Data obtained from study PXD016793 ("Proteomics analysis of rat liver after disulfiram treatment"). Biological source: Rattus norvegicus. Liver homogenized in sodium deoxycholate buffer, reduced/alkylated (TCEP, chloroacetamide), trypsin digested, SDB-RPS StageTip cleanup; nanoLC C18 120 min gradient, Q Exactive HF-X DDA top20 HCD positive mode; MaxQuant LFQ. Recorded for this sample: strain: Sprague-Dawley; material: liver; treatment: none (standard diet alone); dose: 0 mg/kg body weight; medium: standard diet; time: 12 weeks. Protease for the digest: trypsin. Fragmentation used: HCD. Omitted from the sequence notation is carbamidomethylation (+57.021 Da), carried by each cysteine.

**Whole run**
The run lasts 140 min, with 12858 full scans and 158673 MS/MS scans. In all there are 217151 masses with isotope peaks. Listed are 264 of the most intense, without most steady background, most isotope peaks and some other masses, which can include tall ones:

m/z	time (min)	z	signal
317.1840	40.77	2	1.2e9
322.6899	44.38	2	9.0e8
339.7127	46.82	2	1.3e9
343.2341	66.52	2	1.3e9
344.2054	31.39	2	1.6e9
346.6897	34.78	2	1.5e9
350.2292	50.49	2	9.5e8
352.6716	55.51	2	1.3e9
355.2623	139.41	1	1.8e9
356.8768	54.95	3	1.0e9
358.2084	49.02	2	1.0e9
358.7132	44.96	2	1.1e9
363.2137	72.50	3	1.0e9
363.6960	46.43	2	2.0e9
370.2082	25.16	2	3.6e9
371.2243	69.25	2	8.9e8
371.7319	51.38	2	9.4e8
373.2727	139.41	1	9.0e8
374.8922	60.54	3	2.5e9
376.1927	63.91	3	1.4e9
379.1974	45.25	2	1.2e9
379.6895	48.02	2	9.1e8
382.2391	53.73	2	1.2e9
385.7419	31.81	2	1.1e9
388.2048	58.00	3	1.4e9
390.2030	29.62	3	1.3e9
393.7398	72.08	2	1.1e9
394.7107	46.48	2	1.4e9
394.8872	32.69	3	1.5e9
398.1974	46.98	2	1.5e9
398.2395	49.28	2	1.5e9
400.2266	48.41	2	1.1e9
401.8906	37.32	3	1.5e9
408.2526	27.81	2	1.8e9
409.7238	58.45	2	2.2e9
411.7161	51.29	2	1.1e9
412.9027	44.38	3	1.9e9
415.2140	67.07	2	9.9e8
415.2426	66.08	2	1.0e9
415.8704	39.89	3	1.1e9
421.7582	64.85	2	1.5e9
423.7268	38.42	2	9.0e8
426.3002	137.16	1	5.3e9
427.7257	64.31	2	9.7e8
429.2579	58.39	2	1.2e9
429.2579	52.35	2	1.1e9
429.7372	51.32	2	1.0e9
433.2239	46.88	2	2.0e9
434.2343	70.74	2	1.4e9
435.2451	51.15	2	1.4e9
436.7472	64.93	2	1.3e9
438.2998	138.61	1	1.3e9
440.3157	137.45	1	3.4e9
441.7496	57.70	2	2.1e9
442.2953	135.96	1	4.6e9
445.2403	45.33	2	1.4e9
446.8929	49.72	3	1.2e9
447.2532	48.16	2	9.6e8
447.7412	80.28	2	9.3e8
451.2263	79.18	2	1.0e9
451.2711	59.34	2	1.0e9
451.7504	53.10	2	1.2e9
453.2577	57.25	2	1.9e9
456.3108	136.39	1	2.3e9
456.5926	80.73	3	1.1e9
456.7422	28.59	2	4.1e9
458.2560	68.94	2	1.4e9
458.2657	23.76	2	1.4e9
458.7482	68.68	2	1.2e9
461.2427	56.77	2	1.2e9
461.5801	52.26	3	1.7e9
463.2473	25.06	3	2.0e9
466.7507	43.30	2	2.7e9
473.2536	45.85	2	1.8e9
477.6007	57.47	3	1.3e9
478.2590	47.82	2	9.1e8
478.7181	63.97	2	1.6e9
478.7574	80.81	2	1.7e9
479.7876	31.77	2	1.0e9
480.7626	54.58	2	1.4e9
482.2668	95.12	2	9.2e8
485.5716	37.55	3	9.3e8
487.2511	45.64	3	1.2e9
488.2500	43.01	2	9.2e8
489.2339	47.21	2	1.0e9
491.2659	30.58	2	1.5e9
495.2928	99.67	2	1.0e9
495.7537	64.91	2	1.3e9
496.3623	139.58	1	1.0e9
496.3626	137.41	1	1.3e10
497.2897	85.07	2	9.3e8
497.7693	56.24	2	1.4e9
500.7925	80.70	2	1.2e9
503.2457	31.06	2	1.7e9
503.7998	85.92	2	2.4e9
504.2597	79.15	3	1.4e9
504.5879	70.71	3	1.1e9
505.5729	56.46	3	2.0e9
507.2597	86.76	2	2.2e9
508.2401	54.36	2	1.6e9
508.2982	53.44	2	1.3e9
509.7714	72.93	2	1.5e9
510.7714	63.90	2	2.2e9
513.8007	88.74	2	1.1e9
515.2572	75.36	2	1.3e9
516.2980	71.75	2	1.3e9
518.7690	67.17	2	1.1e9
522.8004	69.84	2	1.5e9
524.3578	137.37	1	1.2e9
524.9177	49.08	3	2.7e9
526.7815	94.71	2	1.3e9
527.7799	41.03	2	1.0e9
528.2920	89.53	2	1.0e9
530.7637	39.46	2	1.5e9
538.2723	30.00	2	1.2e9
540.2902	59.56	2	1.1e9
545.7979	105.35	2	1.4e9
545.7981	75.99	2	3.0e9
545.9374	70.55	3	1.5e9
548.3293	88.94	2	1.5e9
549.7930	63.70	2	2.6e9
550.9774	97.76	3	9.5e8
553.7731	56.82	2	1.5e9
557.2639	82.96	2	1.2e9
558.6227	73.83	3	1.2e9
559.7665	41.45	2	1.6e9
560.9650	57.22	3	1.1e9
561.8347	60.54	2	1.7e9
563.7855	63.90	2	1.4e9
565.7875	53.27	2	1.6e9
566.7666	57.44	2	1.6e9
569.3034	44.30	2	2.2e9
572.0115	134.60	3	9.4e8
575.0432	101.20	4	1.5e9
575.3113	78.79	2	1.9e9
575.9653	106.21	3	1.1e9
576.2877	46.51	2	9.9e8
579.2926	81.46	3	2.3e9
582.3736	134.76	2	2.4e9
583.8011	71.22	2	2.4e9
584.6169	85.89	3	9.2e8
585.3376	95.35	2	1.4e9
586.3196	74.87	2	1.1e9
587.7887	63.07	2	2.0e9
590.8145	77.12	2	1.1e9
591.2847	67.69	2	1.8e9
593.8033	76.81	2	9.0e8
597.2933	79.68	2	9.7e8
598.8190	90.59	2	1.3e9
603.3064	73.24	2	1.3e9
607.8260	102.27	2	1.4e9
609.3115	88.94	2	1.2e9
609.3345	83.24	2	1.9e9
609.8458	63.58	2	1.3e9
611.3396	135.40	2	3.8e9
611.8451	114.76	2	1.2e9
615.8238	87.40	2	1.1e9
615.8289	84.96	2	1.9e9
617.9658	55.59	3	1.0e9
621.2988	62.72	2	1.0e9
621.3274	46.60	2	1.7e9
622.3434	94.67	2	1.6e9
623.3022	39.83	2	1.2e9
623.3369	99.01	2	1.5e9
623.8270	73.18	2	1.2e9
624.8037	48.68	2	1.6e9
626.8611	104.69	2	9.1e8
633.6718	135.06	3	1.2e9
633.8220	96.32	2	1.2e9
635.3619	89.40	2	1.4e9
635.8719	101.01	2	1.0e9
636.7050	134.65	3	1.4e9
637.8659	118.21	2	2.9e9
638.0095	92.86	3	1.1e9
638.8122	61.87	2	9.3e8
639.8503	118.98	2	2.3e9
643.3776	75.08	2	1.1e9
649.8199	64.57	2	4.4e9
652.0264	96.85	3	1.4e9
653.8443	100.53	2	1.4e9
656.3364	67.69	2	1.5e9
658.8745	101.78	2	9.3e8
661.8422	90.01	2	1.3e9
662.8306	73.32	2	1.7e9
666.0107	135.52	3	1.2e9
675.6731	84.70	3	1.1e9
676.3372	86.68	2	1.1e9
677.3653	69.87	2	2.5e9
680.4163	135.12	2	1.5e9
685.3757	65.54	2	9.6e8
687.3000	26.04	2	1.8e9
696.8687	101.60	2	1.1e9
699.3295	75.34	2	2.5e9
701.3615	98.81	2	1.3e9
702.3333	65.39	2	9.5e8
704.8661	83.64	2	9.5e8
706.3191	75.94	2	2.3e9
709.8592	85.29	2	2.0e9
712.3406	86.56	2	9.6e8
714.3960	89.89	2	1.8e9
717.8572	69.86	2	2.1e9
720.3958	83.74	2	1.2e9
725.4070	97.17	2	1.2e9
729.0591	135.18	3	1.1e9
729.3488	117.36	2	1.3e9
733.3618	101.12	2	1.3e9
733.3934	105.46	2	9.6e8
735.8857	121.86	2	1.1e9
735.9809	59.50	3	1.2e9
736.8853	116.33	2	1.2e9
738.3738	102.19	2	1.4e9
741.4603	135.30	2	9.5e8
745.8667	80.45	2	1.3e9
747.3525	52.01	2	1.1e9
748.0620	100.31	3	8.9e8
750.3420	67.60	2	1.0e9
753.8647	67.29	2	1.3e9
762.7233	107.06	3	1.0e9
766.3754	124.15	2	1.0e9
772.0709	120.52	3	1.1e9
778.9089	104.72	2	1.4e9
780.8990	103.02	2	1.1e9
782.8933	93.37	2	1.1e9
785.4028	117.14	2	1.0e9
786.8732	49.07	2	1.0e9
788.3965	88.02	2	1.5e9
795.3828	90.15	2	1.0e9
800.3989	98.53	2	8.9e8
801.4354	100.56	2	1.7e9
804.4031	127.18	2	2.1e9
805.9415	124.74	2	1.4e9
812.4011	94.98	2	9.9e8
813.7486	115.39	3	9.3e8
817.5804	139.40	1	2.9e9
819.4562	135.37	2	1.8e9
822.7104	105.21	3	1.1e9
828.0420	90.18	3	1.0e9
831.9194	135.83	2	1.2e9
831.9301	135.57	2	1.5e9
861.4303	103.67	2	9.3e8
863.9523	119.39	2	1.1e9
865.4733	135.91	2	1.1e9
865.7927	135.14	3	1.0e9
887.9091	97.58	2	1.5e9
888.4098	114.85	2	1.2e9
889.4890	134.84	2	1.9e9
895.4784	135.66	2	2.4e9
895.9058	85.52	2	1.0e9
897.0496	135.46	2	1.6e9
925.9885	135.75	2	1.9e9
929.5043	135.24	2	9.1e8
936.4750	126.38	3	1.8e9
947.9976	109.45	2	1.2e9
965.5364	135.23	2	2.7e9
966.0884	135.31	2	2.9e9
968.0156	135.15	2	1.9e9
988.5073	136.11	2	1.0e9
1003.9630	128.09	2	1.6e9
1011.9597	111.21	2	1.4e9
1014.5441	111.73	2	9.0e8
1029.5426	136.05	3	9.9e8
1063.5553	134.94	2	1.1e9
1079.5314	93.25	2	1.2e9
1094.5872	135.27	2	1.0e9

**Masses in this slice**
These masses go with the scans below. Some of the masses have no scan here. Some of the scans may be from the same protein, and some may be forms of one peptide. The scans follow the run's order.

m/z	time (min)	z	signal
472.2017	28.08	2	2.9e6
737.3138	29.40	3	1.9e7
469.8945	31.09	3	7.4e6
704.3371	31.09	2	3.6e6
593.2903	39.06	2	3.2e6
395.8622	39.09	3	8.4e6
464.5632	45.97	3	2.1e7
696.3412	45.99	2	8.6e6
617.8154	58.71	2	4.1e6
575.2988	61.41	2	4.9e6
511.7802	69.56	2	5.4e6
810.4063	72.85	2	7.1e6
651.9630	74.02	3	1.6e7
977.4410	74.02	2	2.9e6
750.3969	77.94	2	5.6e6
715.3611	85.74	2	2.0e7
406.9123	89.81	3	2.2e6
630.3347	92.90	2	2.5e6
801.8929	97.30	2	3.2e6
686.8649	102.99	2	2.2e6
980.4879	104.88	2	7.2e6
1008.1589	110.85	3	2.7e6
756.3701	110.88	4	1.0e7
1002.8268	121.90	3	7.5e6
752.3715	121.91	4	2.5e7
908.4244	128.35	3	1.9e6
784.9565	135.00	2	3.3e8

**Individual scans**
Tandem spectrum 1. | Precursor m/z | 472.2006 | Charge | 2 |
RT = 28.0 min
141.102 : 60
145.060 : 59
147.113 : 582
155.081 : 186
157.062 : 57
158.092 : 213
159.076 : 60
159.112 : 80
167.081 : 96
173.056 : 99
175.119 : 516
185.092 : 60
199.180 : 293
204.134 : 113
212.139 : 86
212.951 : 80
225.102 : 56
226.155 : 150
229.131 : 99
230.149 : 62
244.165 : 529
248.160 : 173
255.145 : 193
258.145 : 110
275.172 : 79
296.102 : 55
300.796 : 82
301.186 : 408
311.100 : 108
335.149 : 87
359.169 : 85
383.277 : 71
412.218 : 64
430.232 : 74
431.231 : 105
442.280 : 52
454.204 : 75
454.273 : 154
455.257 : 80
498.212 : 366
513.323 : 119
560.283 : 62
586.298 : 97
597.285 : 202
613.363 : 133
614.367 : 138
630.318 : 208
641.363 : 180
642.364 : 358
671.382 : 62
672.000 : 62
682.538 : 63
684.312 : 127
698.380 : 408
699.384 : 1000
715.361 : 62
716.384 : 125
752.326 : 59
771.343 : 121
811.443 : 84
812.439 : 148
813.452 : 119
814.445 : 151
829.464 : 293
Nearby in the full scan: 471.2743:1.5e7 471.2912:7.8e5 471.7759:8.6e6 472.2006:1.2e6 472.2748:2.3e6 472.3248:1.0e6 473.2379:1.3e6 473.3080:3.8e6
Assignments: 175.119: y1, 335.149: y2, 498.212: y3, 597.285: y4, 684.312: y5, 771.343: y6, 173.056: b2, 158.092: y1-17, 145.060: a2
Ranking:
#1 GDSSVYCR - 99%
From: Complement component receptor 1-like protein (Cr1l, Q63135)
Probable co-eluting peptide: ILREEGPK/2 at m/z 471.27, with 147.113: y1, 244.165: y2, 301.186: y3, 383.277: b3, 430.232: y4, 641.363: b5, 698.380: b6

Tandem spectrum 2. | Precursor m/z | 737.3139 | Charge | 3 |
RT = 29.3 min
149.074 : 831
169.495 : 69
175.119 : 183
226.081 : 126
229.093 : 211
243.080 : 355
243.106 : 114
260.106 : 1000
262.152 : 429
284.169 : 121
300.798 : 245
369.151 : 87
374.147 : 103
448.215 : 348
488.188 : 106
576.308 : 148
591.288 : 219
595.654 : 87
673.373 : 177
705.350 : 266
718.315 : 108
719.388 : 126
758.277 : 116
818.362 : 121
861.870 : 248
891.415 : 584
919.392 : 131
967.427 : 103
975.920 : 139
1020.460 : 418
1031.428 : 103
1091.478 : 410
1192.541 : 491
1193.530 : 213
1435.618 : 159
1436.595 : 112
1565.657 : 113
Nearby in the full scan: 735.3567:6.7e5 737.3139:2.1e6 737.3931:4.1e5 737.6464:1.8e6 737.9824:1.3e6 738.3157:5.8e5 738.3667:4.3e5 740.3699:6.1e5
Assignments: 175.119: y1, 262.152: y2, 448.215: y4, 576.308: y5, 705.350: y6, 891.415: y8, 1020.460: y9, 1091.478: y10, 1192.541: y11, 1435.618: y13, 718.315: y13^2+, 818.362: y15^2+, 861.870: y16^2+, 975.920: y18^2+, 260.106: b2, 374.147: b3, 488.188: b4, 1031.428: y19-17^2+, 243.080: b2-17, 758.277: b7-17, 229.093: internal NN, 243.106: internal QN
Ranking:
#1 MQNNSAENETAEGEEKGESR - 99%
From: Non-muscle caldesmon (Cald1, Q62736)

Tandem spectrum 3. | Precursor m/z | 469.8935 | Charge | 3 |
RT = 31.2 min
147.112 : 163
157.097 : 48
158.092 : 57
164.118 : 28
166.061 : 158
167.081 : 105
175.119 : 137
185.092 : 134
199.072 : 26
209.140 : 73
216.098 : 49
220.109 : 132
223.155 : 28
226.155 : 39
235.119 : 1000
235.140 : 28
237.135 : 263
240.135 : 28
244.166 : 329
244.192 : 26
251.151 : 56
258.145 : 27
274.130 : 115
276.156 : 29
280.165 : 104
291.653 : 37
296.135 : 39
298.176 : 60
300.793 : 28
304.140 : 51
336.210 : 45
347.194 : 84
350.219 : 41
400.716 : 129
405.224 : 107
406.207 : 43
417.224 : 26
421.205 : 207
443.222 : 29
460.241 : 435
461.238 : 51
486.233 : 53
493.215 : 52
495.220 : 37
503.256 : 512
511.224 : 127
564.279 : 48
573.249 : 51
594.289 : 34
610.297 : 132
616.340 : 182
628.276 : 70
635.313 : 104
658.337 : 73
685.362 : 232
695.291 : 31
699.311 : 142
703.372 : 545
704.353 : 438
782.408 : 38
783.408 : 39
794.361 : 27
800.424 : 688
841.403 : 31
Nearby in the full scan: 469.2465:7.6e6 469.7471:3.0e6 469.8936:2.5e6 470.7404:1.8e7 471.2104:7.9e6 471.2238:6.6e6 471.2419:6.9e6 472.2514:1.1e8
Assignments: 147.112: y1, 628.276: y5, 699.311: y6, 296.135: b3, 511.224: b5, 610.297: b6, 406.207: y3-18, 564.279: y5-64, 635.313: y6-64, 493.215: b5-18
Ranking:
#1 SAHSQVVAGM(ox)NYK - 90%
From: T-kininogen 2 (P08932) (or a close relative)

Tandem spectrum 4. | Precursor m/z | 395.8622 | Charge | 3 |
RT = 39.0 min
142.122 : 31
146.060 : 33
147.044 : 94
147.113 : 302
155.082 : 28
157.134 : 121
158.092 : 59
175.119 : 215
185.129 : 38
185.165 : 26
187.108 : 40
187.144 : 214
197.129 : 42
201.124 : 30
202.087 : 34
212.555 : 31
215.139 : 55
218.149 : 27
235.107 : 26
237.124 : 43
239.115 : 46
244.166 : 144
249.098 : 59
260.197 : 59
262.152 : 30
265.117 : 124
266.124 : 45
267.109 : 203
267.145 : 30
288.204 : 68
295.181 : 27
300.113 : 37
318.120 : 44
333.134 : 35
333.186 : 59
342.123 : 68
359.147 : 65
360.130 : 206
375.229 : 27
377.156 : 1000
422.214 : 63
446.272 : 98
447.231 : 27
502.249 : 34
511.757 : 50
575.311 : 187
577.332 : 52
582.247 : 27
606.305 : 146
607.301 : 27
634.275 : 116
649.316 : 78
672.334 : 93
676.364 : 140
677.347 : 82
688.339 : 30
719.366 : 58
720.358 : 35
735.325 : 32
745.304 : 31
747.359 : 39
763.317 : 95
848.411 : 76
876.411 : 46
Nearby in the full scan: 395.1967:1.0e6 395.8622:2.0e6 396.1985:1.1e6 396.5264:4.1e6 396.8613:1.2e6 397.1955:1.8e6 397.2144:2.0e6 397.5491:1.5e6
Assignments: 147.113: y1, 260.197: y2, 577.332: y5, 447.231: y7^2+, 511.757: y8^2+, 763.317: b6, 745.304: b6-18, 265.117: a2, 735.325: a6
Ranking:
#1 YECRPGYIK - 90%
From: Complement component receptor 1-like protein (Cr1l, Q63135)

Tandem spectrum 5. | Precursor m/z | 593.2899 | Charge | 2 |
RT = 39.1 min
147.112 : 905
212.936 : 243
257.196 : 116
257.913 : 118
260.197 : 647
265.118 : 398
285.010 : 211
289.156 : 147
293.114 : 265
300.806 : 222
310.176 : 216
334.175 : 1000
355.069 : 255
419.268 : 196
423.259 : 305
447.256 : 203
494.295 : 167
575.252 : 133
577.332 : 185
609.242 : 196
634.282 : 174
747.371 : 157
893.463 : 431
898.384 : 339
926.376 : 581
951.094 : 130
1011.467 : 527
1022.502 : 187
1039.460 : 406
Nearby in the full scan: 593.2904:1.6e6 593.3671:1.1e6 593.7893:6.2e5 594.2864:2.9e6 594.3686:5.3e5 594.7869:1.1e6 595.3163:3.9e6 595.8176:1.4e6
Same neutral mass as scan 4, at another charge and at about the same time. Recurring here: scan 4's y1, y2 and y5.
Assignments: 147.112: y1, 260.197: y2, 423.259: y3, 577.332: y5, 893.463: y7, 1022.502: y8, 293.114: b2, 609.242: b4, 926.376: b7, 1039.460: b8, 265.118: a2, 898.384: a7, 1011.467: a8, 334.175: internal GYI
Ranking:
#1 YECRPGYIK - 99%
From: Complement component receptor 1-like protein (Cr1l, Q63135)

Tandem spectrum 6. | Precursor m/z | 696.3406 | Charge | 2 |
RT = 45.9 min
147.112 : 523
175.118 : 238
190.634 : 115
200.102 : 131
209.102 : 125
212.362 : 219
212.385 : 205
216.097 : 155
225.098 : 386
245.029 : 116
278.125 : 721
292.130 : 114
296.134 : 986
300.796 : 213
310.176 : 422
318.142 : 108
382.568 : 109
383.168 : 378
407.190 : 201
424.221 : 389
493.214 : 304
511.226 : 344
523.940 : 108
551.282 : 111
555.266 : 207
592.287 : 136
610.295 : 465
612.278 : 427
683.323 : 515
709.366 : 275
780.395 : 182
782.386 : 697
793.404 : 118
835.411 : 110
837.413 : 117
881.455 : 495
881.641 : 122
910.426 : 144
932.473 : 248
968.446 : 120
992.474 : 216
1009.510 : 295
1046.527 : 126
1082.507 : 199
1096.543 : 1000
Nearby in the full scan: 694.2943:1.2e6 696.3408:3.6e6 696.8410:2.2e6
Relative to scan 3, the neutral mass is about 15.99 Da lighter. The peaks in common include scan 3's b3, b5, b6 and y1. Shifted by that mass: that scan's y5 to 612.278, y6 to 683.323.
Assignments: 147.112: y1, 310.176: y2, 424.221: y3, 555.266: y4, 612.278: y5, 683.323: y6, 782.386: y7, 881.455: y8, 1009.510: y9, 1096.543: y10, 296.134: b3, 383.168: b4, 511.226: b5, 610.295: b6, 709.366: b7, 780.395: b8, 837.413: b9, 968.446: b10, 1082.507: b11, 407.190: y3-17, 992.474: y9-17, 278.125: b3-18, 493.214: b5-18, 592.287: b6-18, 209.102: internal AH, 216.097: internal SQ, 225.098: internal HS
Ranking:
#1 SAHSQVVAGMNYK - 99%
From: T-kininogen 2 (P08932) (or a close relative)

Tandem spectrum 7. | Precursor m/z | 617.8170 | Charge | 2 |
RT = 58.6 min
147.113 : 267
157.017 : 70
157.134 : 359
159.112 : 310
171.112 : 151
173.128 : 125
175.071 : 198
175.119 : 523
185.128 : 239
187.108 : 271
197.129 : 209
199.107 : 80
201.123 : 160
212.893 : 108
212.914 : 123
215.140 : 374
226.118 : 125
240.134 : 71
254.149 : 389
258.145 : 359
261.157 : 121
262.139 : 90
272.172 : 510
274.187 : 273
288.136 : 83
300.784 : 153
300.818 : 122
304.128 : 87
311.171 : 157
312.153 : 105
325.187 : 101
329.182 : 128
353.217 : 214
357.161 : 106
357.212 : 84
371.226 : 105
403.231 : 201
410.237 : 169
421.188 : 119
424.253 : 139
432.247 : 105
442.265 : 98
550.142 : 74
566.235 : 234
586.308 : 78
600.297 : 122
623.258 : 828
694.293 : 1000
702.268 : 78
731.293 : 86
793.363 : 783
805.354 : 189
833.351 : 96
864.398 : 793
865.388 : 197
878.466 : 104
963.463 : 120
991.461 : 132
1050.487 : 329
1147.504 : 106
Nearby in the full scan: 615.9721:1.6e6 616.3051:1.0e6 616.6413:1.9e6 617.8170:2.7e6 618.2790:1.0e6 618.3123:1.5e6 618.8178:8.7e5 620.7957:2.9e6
Assignments: 175.119: y1, 566.235: y5, 623.258: y6, 694.293: y7, 793.363: y8, 864.398: y9, 963.463: y10, 1050.487: y11, 185.128: b2, 371.226: b4, 442.265: b5, 254.149: b3-18, 353.217: b4-18, 424.253: b5-18, 157.134: a2, 159.112: internal SV-28, 171.112: internal VA, 173.128: internal LS-28, 187.108: internal SV, 201.123: internal LS, 240.134: internal SVA-18, 258.145: internal SVA, 357.212: internal SVAV
Ranking:
#1 ALSVAVAGSGSCR - 99%
From: Dystroglycan 1 (Dag1, F1M8K0)

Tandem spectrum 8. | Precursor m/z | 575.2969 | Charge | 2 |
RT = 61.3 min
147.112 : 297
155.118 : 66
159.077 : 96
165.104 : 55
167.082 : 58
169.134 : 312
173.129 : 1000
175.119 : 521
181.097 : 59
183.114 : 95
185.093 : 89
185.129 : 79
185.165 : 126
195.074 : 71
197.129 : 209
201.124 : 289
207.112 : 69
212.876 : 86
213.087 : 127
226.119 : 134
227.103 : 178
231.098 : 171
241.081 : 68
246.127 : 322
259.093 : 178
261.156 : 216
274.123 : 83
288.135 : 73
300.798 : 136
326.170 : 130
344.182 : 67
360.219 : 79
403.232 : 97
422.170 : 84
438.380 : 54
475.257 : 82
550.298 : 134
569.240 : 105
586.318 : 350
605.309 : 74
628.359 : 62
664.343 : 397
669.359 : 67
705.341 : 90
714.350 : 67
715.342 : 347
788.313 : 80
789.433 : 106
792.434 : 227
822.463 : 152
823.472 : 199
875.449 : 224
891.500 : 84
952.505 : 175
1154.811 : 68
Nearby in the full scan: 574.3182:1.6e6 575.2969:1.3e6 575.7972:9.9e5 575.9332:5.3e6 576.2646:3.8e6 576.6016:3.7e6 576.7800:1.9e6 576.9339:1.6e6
Assignments: 175.119: y1, 403.232: y3, 550.298: y4, 664.343: y5, 792.434: y6, 891.500: y7, 259.093: b2, 241.081: b2-18, 231.098: a2
Ranking:
#1 EEVKNFLDR - 99%
From: Non-muscle caldesmon (Cald1, Q62736)

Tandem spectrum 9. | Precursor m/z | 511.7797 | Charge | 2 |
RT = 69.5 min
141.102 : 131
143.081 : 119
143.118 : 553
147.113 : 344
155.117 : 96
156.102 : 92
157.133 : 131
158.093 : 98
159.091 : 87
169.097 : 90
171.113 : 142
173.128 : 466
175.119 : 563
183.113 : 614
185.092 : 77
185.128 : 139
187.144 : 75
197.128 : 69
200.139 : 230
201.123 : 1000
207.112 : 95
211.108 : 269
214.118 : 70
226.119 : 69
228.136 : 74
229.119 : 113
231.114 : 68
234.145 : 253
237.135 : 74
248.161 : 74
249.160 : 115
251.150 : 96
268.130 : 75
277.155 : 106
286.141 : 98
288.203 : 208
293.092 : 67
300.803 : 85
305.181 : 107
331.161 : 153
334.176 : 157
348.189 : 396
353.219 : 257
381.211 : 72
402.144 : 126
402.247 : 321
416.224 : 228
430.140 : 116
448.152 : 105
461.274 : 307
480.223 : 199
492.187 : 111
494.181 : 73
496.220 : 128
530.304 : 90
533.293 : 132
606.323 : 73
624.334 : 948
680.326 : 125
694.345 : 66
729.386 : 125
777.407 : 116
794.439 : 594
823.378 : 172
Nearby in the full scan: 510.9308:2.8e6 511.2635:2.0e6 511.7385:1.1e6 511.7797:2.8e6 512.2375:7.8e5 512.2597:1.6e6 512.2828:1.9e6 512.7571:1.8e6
Assignments: 147.113: y1, 234.145: y2, 348.189: y3, 461.274: y4, 624.334: y5, 794.439: y7, 229.119: b2, 286.141: b3, 331.161: y3-17, 606.323: y5-18, 777.407: y7-17, 211.108: b2-18, 268.130: b3-18, 381.211: b4-18, 201.123: a2, 334.176: internal GIY
Ranking:
#1 EVGIYLNSK - 99%
From: Complement component receptor 1-like protein (Cr1l, Q63135)

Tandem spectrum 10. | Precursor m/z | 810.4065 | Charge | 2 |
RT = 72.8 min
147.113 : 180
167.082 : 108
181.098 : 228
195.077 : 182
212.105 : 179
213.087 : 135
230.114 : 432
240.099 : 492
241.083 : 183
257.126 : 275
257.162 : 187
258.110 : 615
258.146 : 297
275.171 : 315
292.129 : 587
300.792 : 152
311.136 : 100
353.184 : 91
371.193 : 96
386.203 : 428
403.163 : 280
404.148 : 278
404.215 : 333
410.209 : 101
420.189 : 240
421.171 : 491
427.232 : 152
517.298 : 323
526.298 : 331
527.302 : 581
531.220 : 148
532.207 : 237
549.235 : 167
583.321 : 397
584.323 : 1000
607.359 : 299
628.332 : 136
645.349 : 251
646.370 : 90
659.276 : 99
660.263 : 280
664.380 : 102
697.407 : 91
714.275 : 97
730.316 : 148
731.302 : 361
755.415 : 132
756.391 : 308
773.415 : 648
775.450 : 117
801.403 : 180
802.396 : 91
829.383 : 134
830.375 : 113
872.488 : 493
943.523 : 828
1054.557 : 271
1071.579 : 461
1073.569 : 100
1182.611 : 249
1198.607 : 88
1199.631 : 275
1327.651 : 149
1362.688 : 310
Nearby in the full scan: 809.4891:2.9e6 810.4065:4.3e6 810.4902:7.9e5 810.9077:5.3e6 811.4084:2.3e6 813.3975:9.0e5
Assignments: 147.113: y1, 275.171: y2, 404.215: y3, 517.298: y4, 645.349: y5, 773.415: y6, 872.488: y7, 943.523: y8, 1071.579: y9, 1199.631: y10, 1362.688: y11, 258.110: b2, 421.171: b3, 549.235: b4, 257.162: y2-18, 258.146: y2-17, 386.203: y3-18, 628.332: y5-17, 755.415: y6-18, 756.391: y6-17, 1054.557: y9-17, 1182.611: y10-17, 240.099: b2-18, 241.083: b2-17, 403.163: b3-18, 404.148: b3-17, 531.220: b4-18, 532.207: b4-17, 659.276: b5-18, 660.263: b5-17, 730.316: b6-18, 731.302: b6-17, 829.383: b7-18, 830.375: b7-17, 1198.607: b10-18, 1327.651: b11-18, 230.114: a2, 801.403: parent-18^2+, 257.126: internal QQ, 292.129: internal YQ, 353.184: internal QLE-18, 371.193: internal QLE, 420.189: internal YQQ, 427.232: internal QQAV
Ranking:
#1 QEYQQAVQQLEQK - 99%
From: Nucleobindin-2 (Nucb2, Q9JI85)

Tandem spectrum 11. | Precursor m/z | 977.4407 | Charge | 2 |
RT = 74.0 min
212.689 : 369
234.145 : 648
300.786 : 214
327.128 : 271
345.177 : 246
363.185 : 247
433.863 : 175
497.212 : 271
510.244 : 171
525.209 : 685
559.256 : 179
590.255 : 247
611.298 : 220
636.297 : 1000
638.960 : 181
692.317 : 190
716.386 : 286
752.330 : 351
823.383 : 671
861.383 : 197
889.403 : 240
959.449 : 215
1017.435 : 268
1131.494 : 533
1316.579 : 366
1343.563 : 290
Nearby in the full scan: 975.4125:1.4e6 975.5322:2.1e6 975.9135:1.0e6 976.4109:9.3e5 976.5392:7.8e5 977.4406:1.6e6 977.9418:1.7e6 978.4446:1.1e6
Assignments: 234.145: y2, 363.185: y3, 510.244: y4, 611.298: y5, 823.383: y7, 1316.579: y11, 525.209: b4, 752.330: b6, 889.403: b7, 1017.435: b8, 1131.494: b9, 1343.563: b11, 345.177: y3-18, 497.212: a4, 327.128: internal NPD
Ranking:
#1 (pyro)-QFEHLNHQNPDTFESK - 99%
From: Nucleobindin-2 (Nucb2, Q9JI85)

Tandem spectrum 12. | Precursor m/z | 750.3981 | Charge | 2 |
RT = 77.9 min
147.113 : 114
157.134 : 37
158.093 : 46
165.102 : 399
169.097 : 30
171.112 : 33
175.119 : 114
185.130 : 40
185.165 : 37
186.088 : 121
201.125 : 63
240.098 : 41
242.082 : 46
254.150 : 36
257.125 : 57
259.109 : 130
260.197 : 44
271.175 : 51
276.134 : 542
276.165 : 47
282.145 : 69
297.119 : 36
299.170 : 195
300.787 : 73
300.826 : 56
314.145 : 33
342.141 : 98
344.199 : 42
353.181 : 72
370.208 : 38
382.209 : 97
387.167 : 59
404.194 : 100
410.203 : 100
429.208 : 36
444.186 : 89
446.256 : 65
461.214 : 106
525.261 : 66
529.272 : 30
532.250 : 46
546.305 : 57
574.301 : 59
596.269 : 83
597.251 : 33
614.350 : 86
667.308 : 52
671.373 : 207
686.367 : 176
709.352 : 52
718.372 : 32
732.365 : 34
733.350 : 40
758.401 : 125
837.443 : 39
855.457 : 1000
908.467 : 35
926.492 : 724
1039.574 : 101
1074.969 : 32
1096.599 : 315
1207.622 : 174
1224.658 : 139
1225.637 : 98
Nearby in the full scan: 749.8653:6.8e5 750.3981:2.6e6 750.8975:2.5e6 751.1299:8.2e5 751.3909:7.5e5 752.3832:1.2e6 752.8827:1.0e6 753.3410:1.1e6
Assignments: 147.113: y1, 260.197: y2, 446.256: y4, 614.350: y6, 671.373: y7, 758.401: y8, 855.457: y9, 926.492: y10, 1039.574: y11, 1096.599: y12, 1224.658: y13, 276.134: b2, 404.194: b3, 461.214: b4, 574.301: b5, 837.443: y9-18, 1207.622: y13-17, 259.109: b2-17, 387.167: b3-17, 444.186: b4-17, 546.305: a5, 157.134: internal IA-28, 158.093: internal QG-28, 169.097: internal AP, 171.112: internal GI, 185.130: internal IA, 186.088: internal QG, 257.125: internal QQ, 299.170: internal QGI, 314.145: internal QQG, 370.208: internal QGIA, 410.203: internal PSGPA
Ranking:
#1 FQQGIAPSGPAGELK - 99%
From: Nucleobindin-2 (Nucb2, Q9JI85)

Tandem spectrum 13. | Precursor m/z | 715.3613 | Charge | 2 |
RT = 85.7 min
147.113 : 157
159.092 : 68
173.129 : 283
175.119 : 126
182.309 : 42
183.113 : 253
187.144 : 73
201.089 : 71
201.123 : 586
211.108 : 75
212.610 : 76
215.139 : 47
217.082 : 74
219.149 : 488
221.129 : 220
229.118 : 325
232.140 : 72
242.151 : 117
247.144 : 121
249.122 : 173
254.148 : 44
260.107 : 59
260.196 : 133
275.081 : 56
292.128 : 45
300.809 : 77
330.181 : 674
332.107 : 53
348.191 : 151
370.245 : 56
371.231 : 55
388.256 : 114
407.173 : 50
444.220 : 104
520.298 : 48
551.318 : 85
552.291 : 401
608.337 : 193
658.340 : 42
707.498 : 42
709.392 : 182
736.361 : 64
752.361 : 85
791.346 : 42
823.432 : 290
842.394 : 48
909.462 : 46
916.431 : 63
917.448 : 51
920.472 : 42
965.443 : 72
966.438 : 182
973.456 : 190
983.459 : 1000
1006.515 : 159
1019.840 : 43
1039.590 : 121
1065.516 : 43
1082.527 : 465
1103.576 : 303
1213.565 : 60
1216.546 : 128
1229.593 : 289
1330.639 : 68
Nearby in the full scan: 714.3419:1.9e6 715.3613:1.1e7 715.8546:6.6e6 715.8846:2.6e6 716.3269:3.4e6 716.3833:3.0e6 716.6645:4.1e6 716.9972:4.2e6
Assignments: 147.113: y1, 260.196: y2, 388.256: y3, 551.318: y4, 608.337: y5, 709.392: y6, 823.432: y7, 983.459: y8, 1082.527: y9, 1229.593: y10, 1330.639: y11, 201.123: b2, 348.191: b3, 370.245: y3-18, 371.231: y3-17, 965.443: y8-18, 966.438: y8-17, 183.113: b2-18, 330.181: b3-18, 173.129: a2, 219.149: internal FV-28, 221.129: internal TF-28, 242.151: internal QL, 247.144: internal FV, 249.122: internal TF, 260.107: internal VC, 275.081: internal CN, 292.128: internal YQ, 407.173: internal FVC
Ranking:
#1 VTFVCNTGYQLK - 99%
From: Complement component receptor 1-like protein (Cr1l, Q63135)

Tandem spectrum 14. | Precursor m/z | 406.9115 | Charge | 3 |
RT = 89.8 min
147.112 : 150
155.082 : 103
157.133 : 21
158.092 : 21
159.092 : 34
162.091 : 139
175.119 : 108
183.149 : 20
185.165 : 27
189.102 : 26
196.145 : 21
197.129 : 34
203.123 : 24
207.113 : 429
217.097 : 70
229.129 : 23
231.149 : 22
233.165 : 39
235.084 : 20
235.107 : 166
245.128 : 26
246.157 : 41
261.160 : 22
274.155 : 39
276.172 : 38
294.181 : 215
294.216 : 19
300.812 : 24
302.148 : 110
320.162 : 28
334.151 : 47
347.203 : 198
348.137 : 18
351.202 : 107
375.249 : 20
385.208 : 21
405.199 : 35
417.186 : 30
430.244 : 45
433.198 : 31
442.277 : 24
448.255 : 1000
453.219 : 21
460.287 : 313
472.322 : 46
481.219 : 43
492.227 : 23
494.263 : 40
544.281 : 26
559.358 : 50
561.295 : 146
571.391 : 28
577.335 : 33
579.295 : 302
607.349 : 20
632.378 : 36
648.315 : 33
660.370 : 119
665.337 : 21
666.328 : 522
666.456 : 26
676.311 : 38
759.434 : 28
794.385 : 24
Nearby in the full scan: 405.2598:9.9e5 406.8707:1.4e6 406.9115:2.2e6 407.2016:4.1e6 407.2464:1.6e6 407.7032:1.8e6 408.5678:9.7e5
Assignments: 175.119: y1, 246.157: y2, 347.203: y3, 460.287: y4, 559.358: y5, 276.172: b2, 561.295: b5, 660.370: b6, 759.434: b7, 158.092: y1-17, 229.129: y2-17, 442.277: y4-18, 544.281: b5-17, 632.378: a6, 385.208: internal LGDV
Ranking:
#1 KFLGDVVLTAR - 99%
From: Carbonyl reductase [NADPH] 1 (Cbr1, P47727)
Probable co-eluting peptide: FSMPGFK/2 at m/z 407.20, with 147.112: y1, 235.107: b2, 294.181: y2, 351.202: y3, 448.255: y4, 579.295: y5, 666.328: y6

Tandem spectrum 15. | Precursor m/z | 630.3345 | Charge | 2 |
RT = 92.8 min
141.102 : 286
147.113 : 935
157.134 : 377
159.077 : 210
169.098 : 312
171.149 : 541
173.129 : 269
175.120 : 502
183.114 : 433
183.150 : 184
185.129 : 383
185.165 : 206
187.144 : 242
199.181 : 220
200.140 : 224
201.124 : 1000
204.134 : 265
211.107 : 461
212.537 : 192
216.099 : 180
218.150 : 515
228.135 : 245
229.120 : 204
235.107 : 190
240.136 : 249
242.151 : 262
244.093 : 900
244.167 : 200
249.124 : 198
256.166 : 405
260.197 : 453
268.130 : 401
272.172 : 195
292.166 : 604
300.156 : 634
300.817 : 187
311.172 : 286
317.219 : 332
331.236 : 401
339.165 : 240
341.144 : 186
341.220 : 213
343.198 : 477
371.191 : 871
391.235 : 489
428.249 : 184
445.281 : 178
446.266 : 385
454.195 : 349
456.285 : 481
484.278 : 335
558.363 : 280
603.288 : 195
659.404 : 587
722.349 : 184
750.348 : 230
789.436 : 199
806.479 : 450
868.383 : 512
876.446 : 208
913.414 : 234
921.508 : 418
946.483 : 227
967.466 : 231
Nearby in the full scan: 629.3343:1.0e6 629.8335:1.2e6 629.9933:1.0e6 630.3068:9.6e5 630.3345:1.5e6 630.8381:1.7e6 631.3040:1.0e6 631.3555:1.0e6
Assignments: nothing assigned
Ranking: unidentified

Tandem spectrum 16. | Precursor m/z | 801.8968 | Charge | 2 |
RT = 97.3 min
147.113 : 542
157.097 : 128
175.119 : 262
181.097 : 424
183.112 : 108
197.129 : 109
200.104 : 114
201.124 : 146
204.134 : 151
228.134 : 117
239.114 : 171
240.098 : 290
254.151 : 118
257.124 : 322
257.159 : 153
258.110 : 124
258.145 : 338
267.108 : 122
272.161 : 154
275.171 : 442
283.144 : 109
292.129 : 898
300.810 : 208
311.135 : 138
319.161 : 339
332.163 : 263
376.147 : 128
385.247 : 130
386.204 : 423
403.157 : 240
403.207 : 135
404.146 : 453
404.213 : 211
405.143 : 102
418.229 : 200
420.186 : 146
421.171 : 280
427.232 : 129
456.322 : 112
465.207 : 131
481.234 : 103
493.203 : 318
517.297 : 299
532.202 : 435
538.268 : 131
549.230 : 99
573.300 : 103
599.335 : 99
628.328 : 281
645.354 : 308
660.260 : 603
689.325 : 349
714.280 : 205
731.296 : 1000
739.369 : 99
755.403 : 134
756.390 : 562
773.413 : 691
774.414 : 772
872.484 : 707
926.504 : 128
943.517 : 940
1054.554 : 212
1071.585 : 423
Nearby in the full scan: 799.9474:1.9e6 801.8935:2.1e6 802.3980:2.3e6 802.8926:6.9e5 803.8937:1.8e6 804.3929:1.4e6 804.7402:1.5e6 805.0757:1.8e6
Compared with scan 10, the neutral mass is about 17.02 Da lighter. Recurring here: that scan's y2, y3, y4, y5, y6, y7, y8 and y9. Moved by the same mass: scan 10's b3 to 404.146, b4 to 532.202.
Assignments: 147.113: y1, 275.171: y2, 404.213: y3, 517.297: y4, 645.354: y5, 773.413: y6, 872.484: y7, 943.517: y8, 1071.585: y9, 404.146: b3, 532.202: b4, 660.260: b5, 731.296: b6, 257.159: y2-18, 258.145: y2-17, 386.204: y3-18, 628.328: y5-17, 755.403: y6-18, 756.390: y6-17, 1054.554: y9-17, 376.147: a3, 200.104: internal QA, 228.134: internal VQ, 240.098: internal EQ-18, 257.124: internal QQ, 258.110: internal EQ, 292.129: internal YQ, 420.186: internal YQQ, 421.171: internal EYQ, 427.232: internal QQAV, 549.230: internal EYQQ
Ranking:
#1 (pyro)-QEYQQAVQQLEQK - 90%
From: Nucleobindin-2 (Nucb2, Q9JI85)

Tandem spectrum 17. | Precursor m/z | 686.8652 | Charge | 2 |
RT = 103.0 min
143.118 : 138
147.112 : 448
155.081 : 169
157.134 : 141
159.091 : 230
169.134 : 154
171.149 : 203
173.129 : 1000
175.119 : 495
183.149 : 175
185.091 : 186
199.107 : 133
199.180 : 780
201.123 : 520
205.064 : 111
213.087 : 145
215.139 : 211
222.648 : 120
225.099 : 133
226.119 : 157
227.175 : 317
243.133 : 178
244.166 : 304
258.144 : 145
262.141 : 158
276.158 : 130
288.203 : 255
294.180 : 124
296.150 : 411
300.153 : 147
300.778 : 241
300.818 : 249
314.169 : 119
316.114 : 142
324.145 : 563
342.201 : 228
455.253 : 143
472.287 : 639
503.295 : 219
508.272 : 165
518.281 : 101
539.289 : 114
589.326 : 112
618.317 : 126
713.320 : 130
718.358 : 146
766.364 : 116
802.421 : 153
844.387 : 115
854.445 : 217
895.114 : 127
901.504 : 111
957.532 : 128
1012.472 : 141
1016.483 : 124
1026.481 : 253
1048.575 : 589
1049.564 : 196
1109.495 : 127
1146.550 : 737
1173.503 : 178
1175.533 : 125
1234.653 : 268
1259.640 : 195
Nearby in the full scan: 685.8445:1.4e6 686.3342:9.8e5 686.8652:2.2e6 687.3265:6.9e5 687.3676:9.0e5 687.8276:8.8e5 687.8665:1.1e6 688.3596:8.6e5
Assignments: 147.112: y1, 276.158: y2, 518.281: y4, 589.326: y5, 718.358: y6, 1146.550: y10, 1259.640: y11, 227.175: b2, 342.201: b3, 258.144: y2-18, 199.180: a2, 300.153: internal LDA, 314.169: internal AEL, 316.114: internal DAE
Ranking:
#1 ILDAELEAELEK - 98%
From: Charged multivesicular body protein 7 (Chmp7, D4A7H9)

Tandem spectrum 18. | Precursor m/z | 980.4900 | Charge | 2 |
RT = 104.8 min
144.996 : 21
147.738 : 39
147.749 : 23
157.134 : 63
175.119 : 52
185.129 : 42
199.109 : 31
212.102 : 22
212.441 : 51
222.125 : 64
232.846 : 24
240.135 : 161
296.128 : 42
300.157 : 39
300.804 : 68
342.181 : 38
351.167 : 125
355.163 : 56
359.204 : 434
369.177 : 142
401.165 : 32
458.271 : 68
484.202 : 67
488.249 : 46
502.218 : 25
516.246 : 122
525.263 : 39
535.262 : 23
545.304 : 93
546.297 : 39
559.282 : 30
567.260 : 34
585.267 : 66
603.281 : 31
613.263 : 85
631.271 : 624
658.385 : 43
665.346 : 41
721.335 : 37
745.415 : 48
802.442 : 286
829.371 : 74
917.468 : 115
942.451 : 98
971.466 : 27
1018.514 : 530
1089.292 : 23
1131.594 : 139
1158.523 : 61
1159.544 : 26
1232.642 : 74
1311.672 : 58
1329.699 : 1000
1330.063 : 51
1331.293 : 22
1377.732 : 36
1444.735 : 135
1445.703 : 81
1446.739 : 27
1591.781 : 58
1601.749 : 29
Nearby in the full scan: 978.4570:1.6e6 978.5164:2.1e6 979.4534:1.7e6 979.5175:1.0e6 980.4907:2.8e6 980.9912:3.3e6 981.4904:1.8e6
Assignments: 175.119: y1, 359.204: y3, 458.271: y4, 545.304: y5, 658.385: y6, 745.415: y7, 802.442: y8, 917.468: y9, 1018.514: y10, 1131.594: y11, 1232.642: y12, 1329.699: y13, 665.346: y13^2+, 1444.735: y14, 1591.781: y15, 240.135: b2, 369.177: b3, 516.246: b4, 631.271: b5, 829.371: b7, 942.451: b8, 1158.523: b10, 1601.749: b15, 342.181: y3-17, 1311.672: y13-18, 222.125: b2-18, 351.167: b3-18, 613.263: b5-18, 488.249: a4, 971.466: parent-18^2+, 199.109: internal PT
Ranking:
#1 (pyro)-QKEFDPTITDGSLSVPSR - 99%
From: Non-muscle caldesmon (Cald1, Q62736)

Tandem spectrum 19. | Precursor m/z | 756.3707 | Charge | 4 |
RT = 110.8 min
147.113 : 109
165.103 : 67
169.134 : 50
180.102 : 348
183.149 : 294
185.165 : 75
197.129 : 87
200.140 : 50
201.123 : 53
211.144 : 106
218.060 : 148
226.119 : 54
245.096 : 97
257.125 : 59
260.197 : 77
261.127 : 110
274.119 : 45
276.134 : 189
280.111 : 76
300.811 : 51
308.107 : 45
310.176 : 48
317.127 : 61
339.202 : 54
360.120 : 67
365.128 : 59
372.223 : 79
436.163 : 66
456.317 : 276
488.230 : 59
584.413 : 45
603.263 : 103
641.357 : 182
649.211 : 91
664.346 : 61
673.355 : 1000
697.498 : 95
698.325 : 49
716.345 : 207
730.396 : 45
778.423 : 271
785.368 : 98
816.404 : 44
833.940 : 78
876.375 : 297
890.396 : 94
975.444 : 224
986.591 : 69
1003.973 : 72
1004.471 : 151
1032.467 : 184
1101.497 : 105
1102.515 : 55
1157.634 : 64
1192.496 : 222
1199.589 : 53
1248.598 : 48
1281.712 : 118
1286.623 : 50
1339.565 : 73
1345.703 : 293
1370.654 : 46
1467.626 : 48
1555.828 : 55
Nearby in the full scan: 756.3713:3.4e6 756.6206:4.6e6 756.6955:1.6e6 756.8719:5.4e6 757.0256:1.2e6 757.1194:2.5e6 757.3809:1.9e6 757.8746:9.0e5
Assignments: 147.113: y1, 260.197: y2, 456.317: y4, 584.413: y5, 697.498: y6, 986.591: y9, 1345.703: y12, 673.355: y12^2+, 1555.828: y14, 778.423: y14^2+, 180.102: b3^2+, 488.230: b4, 603.263: b5, 716.345: b6, 876.375: b7, 975.444: b8, 1032.467: b9, 1192.496: b10, 1339.565: b11, 1467.626: b12, 1281.712: y12-64, 641.357: y12-64^2+, 833.940: y15-17^2+, 1004.471: a9, 169.134: internal PV-28, 183.149: internal PI-28, 197.129: internal PV, 211.144: internal PI, 218.060: internal GC, 226.119: internal QP, 245.096: internal PM(ox), 276.134: internal FQ, 280.111: internal CF-28, 308.107: internal CF, 317.127: internal CVG, 339.202: internal QPI, 360.120: internal PM(ox)D, 365.128: internal GCF, 436.163: internal CFQ, 649.211: internal PM(ox)DSSD
Ranking:
#1 KTEEDLCVGCFQPIPM(ox)DSSDLKPVLK - 99%
From: T-kininogen 2 (P08932) (or a close relative)

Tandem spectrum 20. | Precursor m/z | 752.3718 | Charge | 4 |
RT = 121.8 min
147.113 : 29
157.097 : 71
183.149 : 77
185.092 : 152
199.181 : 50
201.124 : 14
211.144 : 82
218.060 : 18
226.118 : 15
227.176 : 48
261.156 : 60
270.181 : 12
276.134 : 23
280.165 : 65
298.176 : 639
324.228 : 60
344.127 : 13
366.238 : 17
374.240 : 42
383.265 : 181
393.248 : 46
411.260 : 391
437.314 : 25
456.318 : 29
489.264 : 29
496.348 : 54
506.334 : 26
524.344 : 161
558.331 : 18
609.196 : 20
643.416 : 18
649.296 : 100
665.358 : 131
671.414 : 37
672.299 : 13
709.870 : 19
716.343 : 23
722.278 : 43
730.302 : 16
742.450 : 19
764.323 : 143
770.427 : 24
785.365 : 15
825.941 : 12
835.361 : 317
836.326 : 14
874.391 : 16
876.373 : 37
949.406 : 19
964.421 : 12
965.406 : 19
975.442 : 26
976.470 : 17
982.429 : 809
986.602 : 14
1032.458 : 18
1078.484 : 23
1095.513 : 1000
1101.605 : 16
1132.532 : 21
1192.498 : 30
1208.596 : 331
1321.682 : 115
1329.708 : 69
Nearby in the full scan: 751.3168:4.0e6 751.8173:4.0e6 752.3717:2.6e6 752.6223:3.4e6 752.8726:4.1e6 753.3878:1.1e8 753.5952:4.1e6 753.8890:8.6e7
Relative to scan 19, this peptide measures about 16.00 Da lighter. Recurring here: scan 19's b6, b7, b8, b9, b10, y1 and y4. Moved by the same mass, divided by the ion's charge: scan 19's y12 to 1329.708, y12^2+ to 665.358, y14^2+ to 770.427.
Assignments: 147.113: y1, 456.318: y4, 1101.605: y10, 1329.708: y12, 665.358: y12^2+, 770.427: y14^2+, 716.343: b6, 876.373: b7, 975.442: b8, 1032.458: b9, 1192.498: b10, 825.941: y15-17^2+
Ranking:
#1 KTEEDLCVGCFQPIPMDSSDLKPVLK - 90%
From: T-kininogen 2 (P08932) (or a close relative)

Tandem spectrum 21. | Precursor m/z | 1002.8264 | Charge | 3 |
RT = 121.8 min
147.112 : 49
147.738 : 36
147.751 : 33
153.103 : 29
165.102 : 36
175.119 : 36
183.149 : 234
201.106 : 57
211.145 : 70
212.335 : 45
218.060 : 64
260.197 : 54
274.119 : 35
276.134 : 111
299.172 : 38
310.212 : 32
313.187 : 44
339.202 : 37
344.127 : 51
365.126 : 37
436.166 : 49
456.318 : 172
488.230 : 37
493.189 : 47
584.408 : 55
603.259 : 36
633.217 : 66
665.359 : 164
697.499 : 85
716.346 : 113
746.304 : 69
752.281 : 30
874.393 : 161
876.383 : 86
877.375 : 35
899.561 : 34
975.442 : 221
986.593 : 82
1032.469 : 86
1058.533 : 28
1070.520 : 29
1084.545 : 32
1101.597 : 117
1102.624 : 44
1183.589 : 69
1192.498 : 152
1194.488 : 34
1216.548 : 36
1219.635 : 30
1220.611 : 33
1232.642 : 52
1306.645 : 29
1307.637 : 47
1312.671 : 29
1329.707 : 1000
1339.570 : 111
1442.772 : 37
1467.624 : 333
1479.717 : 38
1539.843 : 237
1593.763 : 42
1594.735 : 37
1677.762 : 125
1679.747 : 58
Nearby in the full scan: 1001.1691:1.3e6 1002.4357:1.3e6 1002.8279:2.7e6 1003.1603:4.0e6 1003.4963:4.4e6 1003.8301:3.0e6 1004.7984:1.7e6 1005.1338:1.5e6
The same neutral mass as scan 20, in a different charge state and at about the same time. Shared peaks include scan 20's b8, b9, b10, y1, y4, y10, y12 and y12^2+.
Assignments: 147.112: y1, 260.197: y2, 456.318: y4, 584.408: y5, 697.499: y6, 899.561: y8, 986.593: y9, 1101.597: y10, 1232.642: y11, 1329.707: y12, 665.359: y12^2+, 1442.772: y13, 1539.843: y14, 488.230: b4, 603.259: b5, 716.346: b6, 876.383: b7, 975.442: b8, 1032.469: b9, 1192.498: b10, 1339.570: b11, 1467.624: b12, 1677.762: b14, 1312.671: y12-17, 183.149: internal PI-28, 211.145: internal PI, 218.060: internal GC, 276.134: internal FQ, 310.212: internal PVL, 339.202: internal QPI, 344.127: internal PMD, 365.126: internal GCF, 436.166: internal CFQ, 493.189: internal GCFQ, 633.217: internal PMDSSD
Ranking:
#1 KTEEDLCVGCFQPIPMDSSDLKPVLK - 99%
From: T-kininogen 2 (P08932) (or a close relative)

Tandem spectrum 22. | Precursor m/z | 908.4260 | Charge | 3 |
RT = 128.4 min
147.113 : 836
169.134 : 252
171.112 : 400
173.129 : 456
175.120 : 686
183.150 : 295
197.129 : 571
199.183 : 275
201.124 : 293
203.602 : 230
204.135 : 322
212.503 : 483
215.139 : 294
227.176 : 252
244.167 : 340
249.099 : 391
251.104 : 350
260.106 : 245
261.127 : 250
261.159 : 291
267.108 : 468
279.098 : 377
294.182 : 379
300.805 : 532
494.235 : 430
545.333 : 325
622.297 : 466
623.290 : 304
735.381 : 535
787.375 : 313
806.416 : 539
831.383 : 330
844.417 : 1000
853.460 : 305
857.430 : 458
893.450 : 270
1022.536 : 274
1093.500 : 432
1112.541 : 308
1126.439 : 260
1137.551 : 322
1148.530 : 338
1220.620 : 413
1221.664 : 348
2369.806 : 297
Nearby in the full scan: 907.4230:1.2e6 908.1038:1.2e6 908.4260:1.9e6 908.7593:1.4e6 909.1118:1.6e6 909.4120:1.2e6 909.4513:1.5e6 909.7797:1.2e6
Assignments: nothing assigned
Ranking: unassigned

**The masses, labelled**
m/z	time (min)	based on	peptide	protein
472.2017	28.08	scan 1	GDSSVYCR	Cr1l
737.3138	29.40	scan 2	MQNNSAENETAEGEEKGESR	Cald1
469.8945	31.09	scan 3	SAHSQVVAGM(ox)NYK	T-kininogen 2 (P08932) (or a close relative)
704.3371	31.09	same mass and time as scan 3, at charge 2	SAHSQVVAGM(ox)NYK	T-kininogen 2 (P08932) (or a close relative)
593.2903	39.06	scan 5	YECRPGYIK	Cr1l
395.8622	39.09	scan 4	YECRPGYIK	Cr1l
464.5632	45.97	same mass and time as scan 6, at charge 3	SAHSQVVAGMNYK	T-kininogen 2 (P08932) (or a close relative)
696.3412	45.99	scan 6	SAHSQVVAGMNYK	T-kininogen 2 (P08932) (or a close relative)
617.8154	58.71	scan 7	ALSVAVAGSGSCR	Dag1
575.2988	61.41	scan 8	EEVKNFLDR	Cald1
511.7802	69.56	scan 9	EVGIYLNSK	Cr1l
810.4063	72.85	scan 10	QEYQQAVQQLEQK	Nucb2
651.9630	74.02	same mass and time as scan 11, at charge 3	(pyro)-QFEHLNHQNPDTFESK	Nucb2
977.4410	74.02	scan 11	(pyro)-QFEHLNHQNPDTFESK	Nucb2
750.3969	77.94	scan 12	FQQGIAPSGPAGELK	Nucb2
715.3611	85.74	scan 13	VTFVCNTGYQLK	Cr1l
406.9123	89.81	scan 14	KFLGDVVLTAR	Cbr1
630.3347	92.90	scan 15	unlabelled	-
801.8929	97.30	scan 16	(pyro)-QEYQQAVQQLEQK	Nucb2
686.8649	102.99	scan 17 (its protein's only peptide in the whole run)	ILDAELEAELEK	Chmp7 (rests on one peptide)
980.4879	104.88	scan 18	(pyro)-QKEFDPTITDGSLSVPSR	Cald1
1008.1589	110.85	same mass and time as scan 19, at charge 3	KTEEDLCVGCFQPIPM(ox)DSSDLKPVLK	T-kininogen 2 (P08932) (or a close relative)
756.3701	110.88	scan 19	KTEEDLCVGCFQPIPM(ox)DSSDLKPVLK	T-kininogen 2 (P08932) (or a close relative)
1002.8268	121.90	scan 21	KTEEDLCVGCFQPIPMDSSDLKPVLK	T-kininogen 2 (P08932) (or a close relative)
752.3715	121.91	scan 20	KTEEDLCVGCFQPIPMDSSDLKPVLK	T-kininogen 2 (P08932) (or a close relative)
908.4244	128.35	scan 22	unlabelled	-
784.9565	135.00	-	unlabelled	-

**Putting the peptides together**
- Scans 1, 4, 5, 9 and 13: 4 peptides of Complement component receptor 1-like protein (Cr1l, Q63135). These scans cover residues 66-74, 269-276, 318-329 and 520-528 of its 559 residues.
- Scans 2, 8 and 18: 3 peptides of Non-muscle caldesmon (Cald1, Q62736). These scans cover residues 112-129, 131-150 and 214-222 of its 531 residues.
- Scans 3, 6, 19, 20 and 21: 2 peptides of T-kininogen 2 (P08932). These scans cover residues 135-160 and 183-195 of its 430 residues. Each could also come from a close relative.
- Scans 10, 11, 12 and 16: 3 peptides of Nucleobindin-2 (Nucb2, Q9JI85). These scans cover residues 138-153, 387-399 and 401-415 of its 420 residues.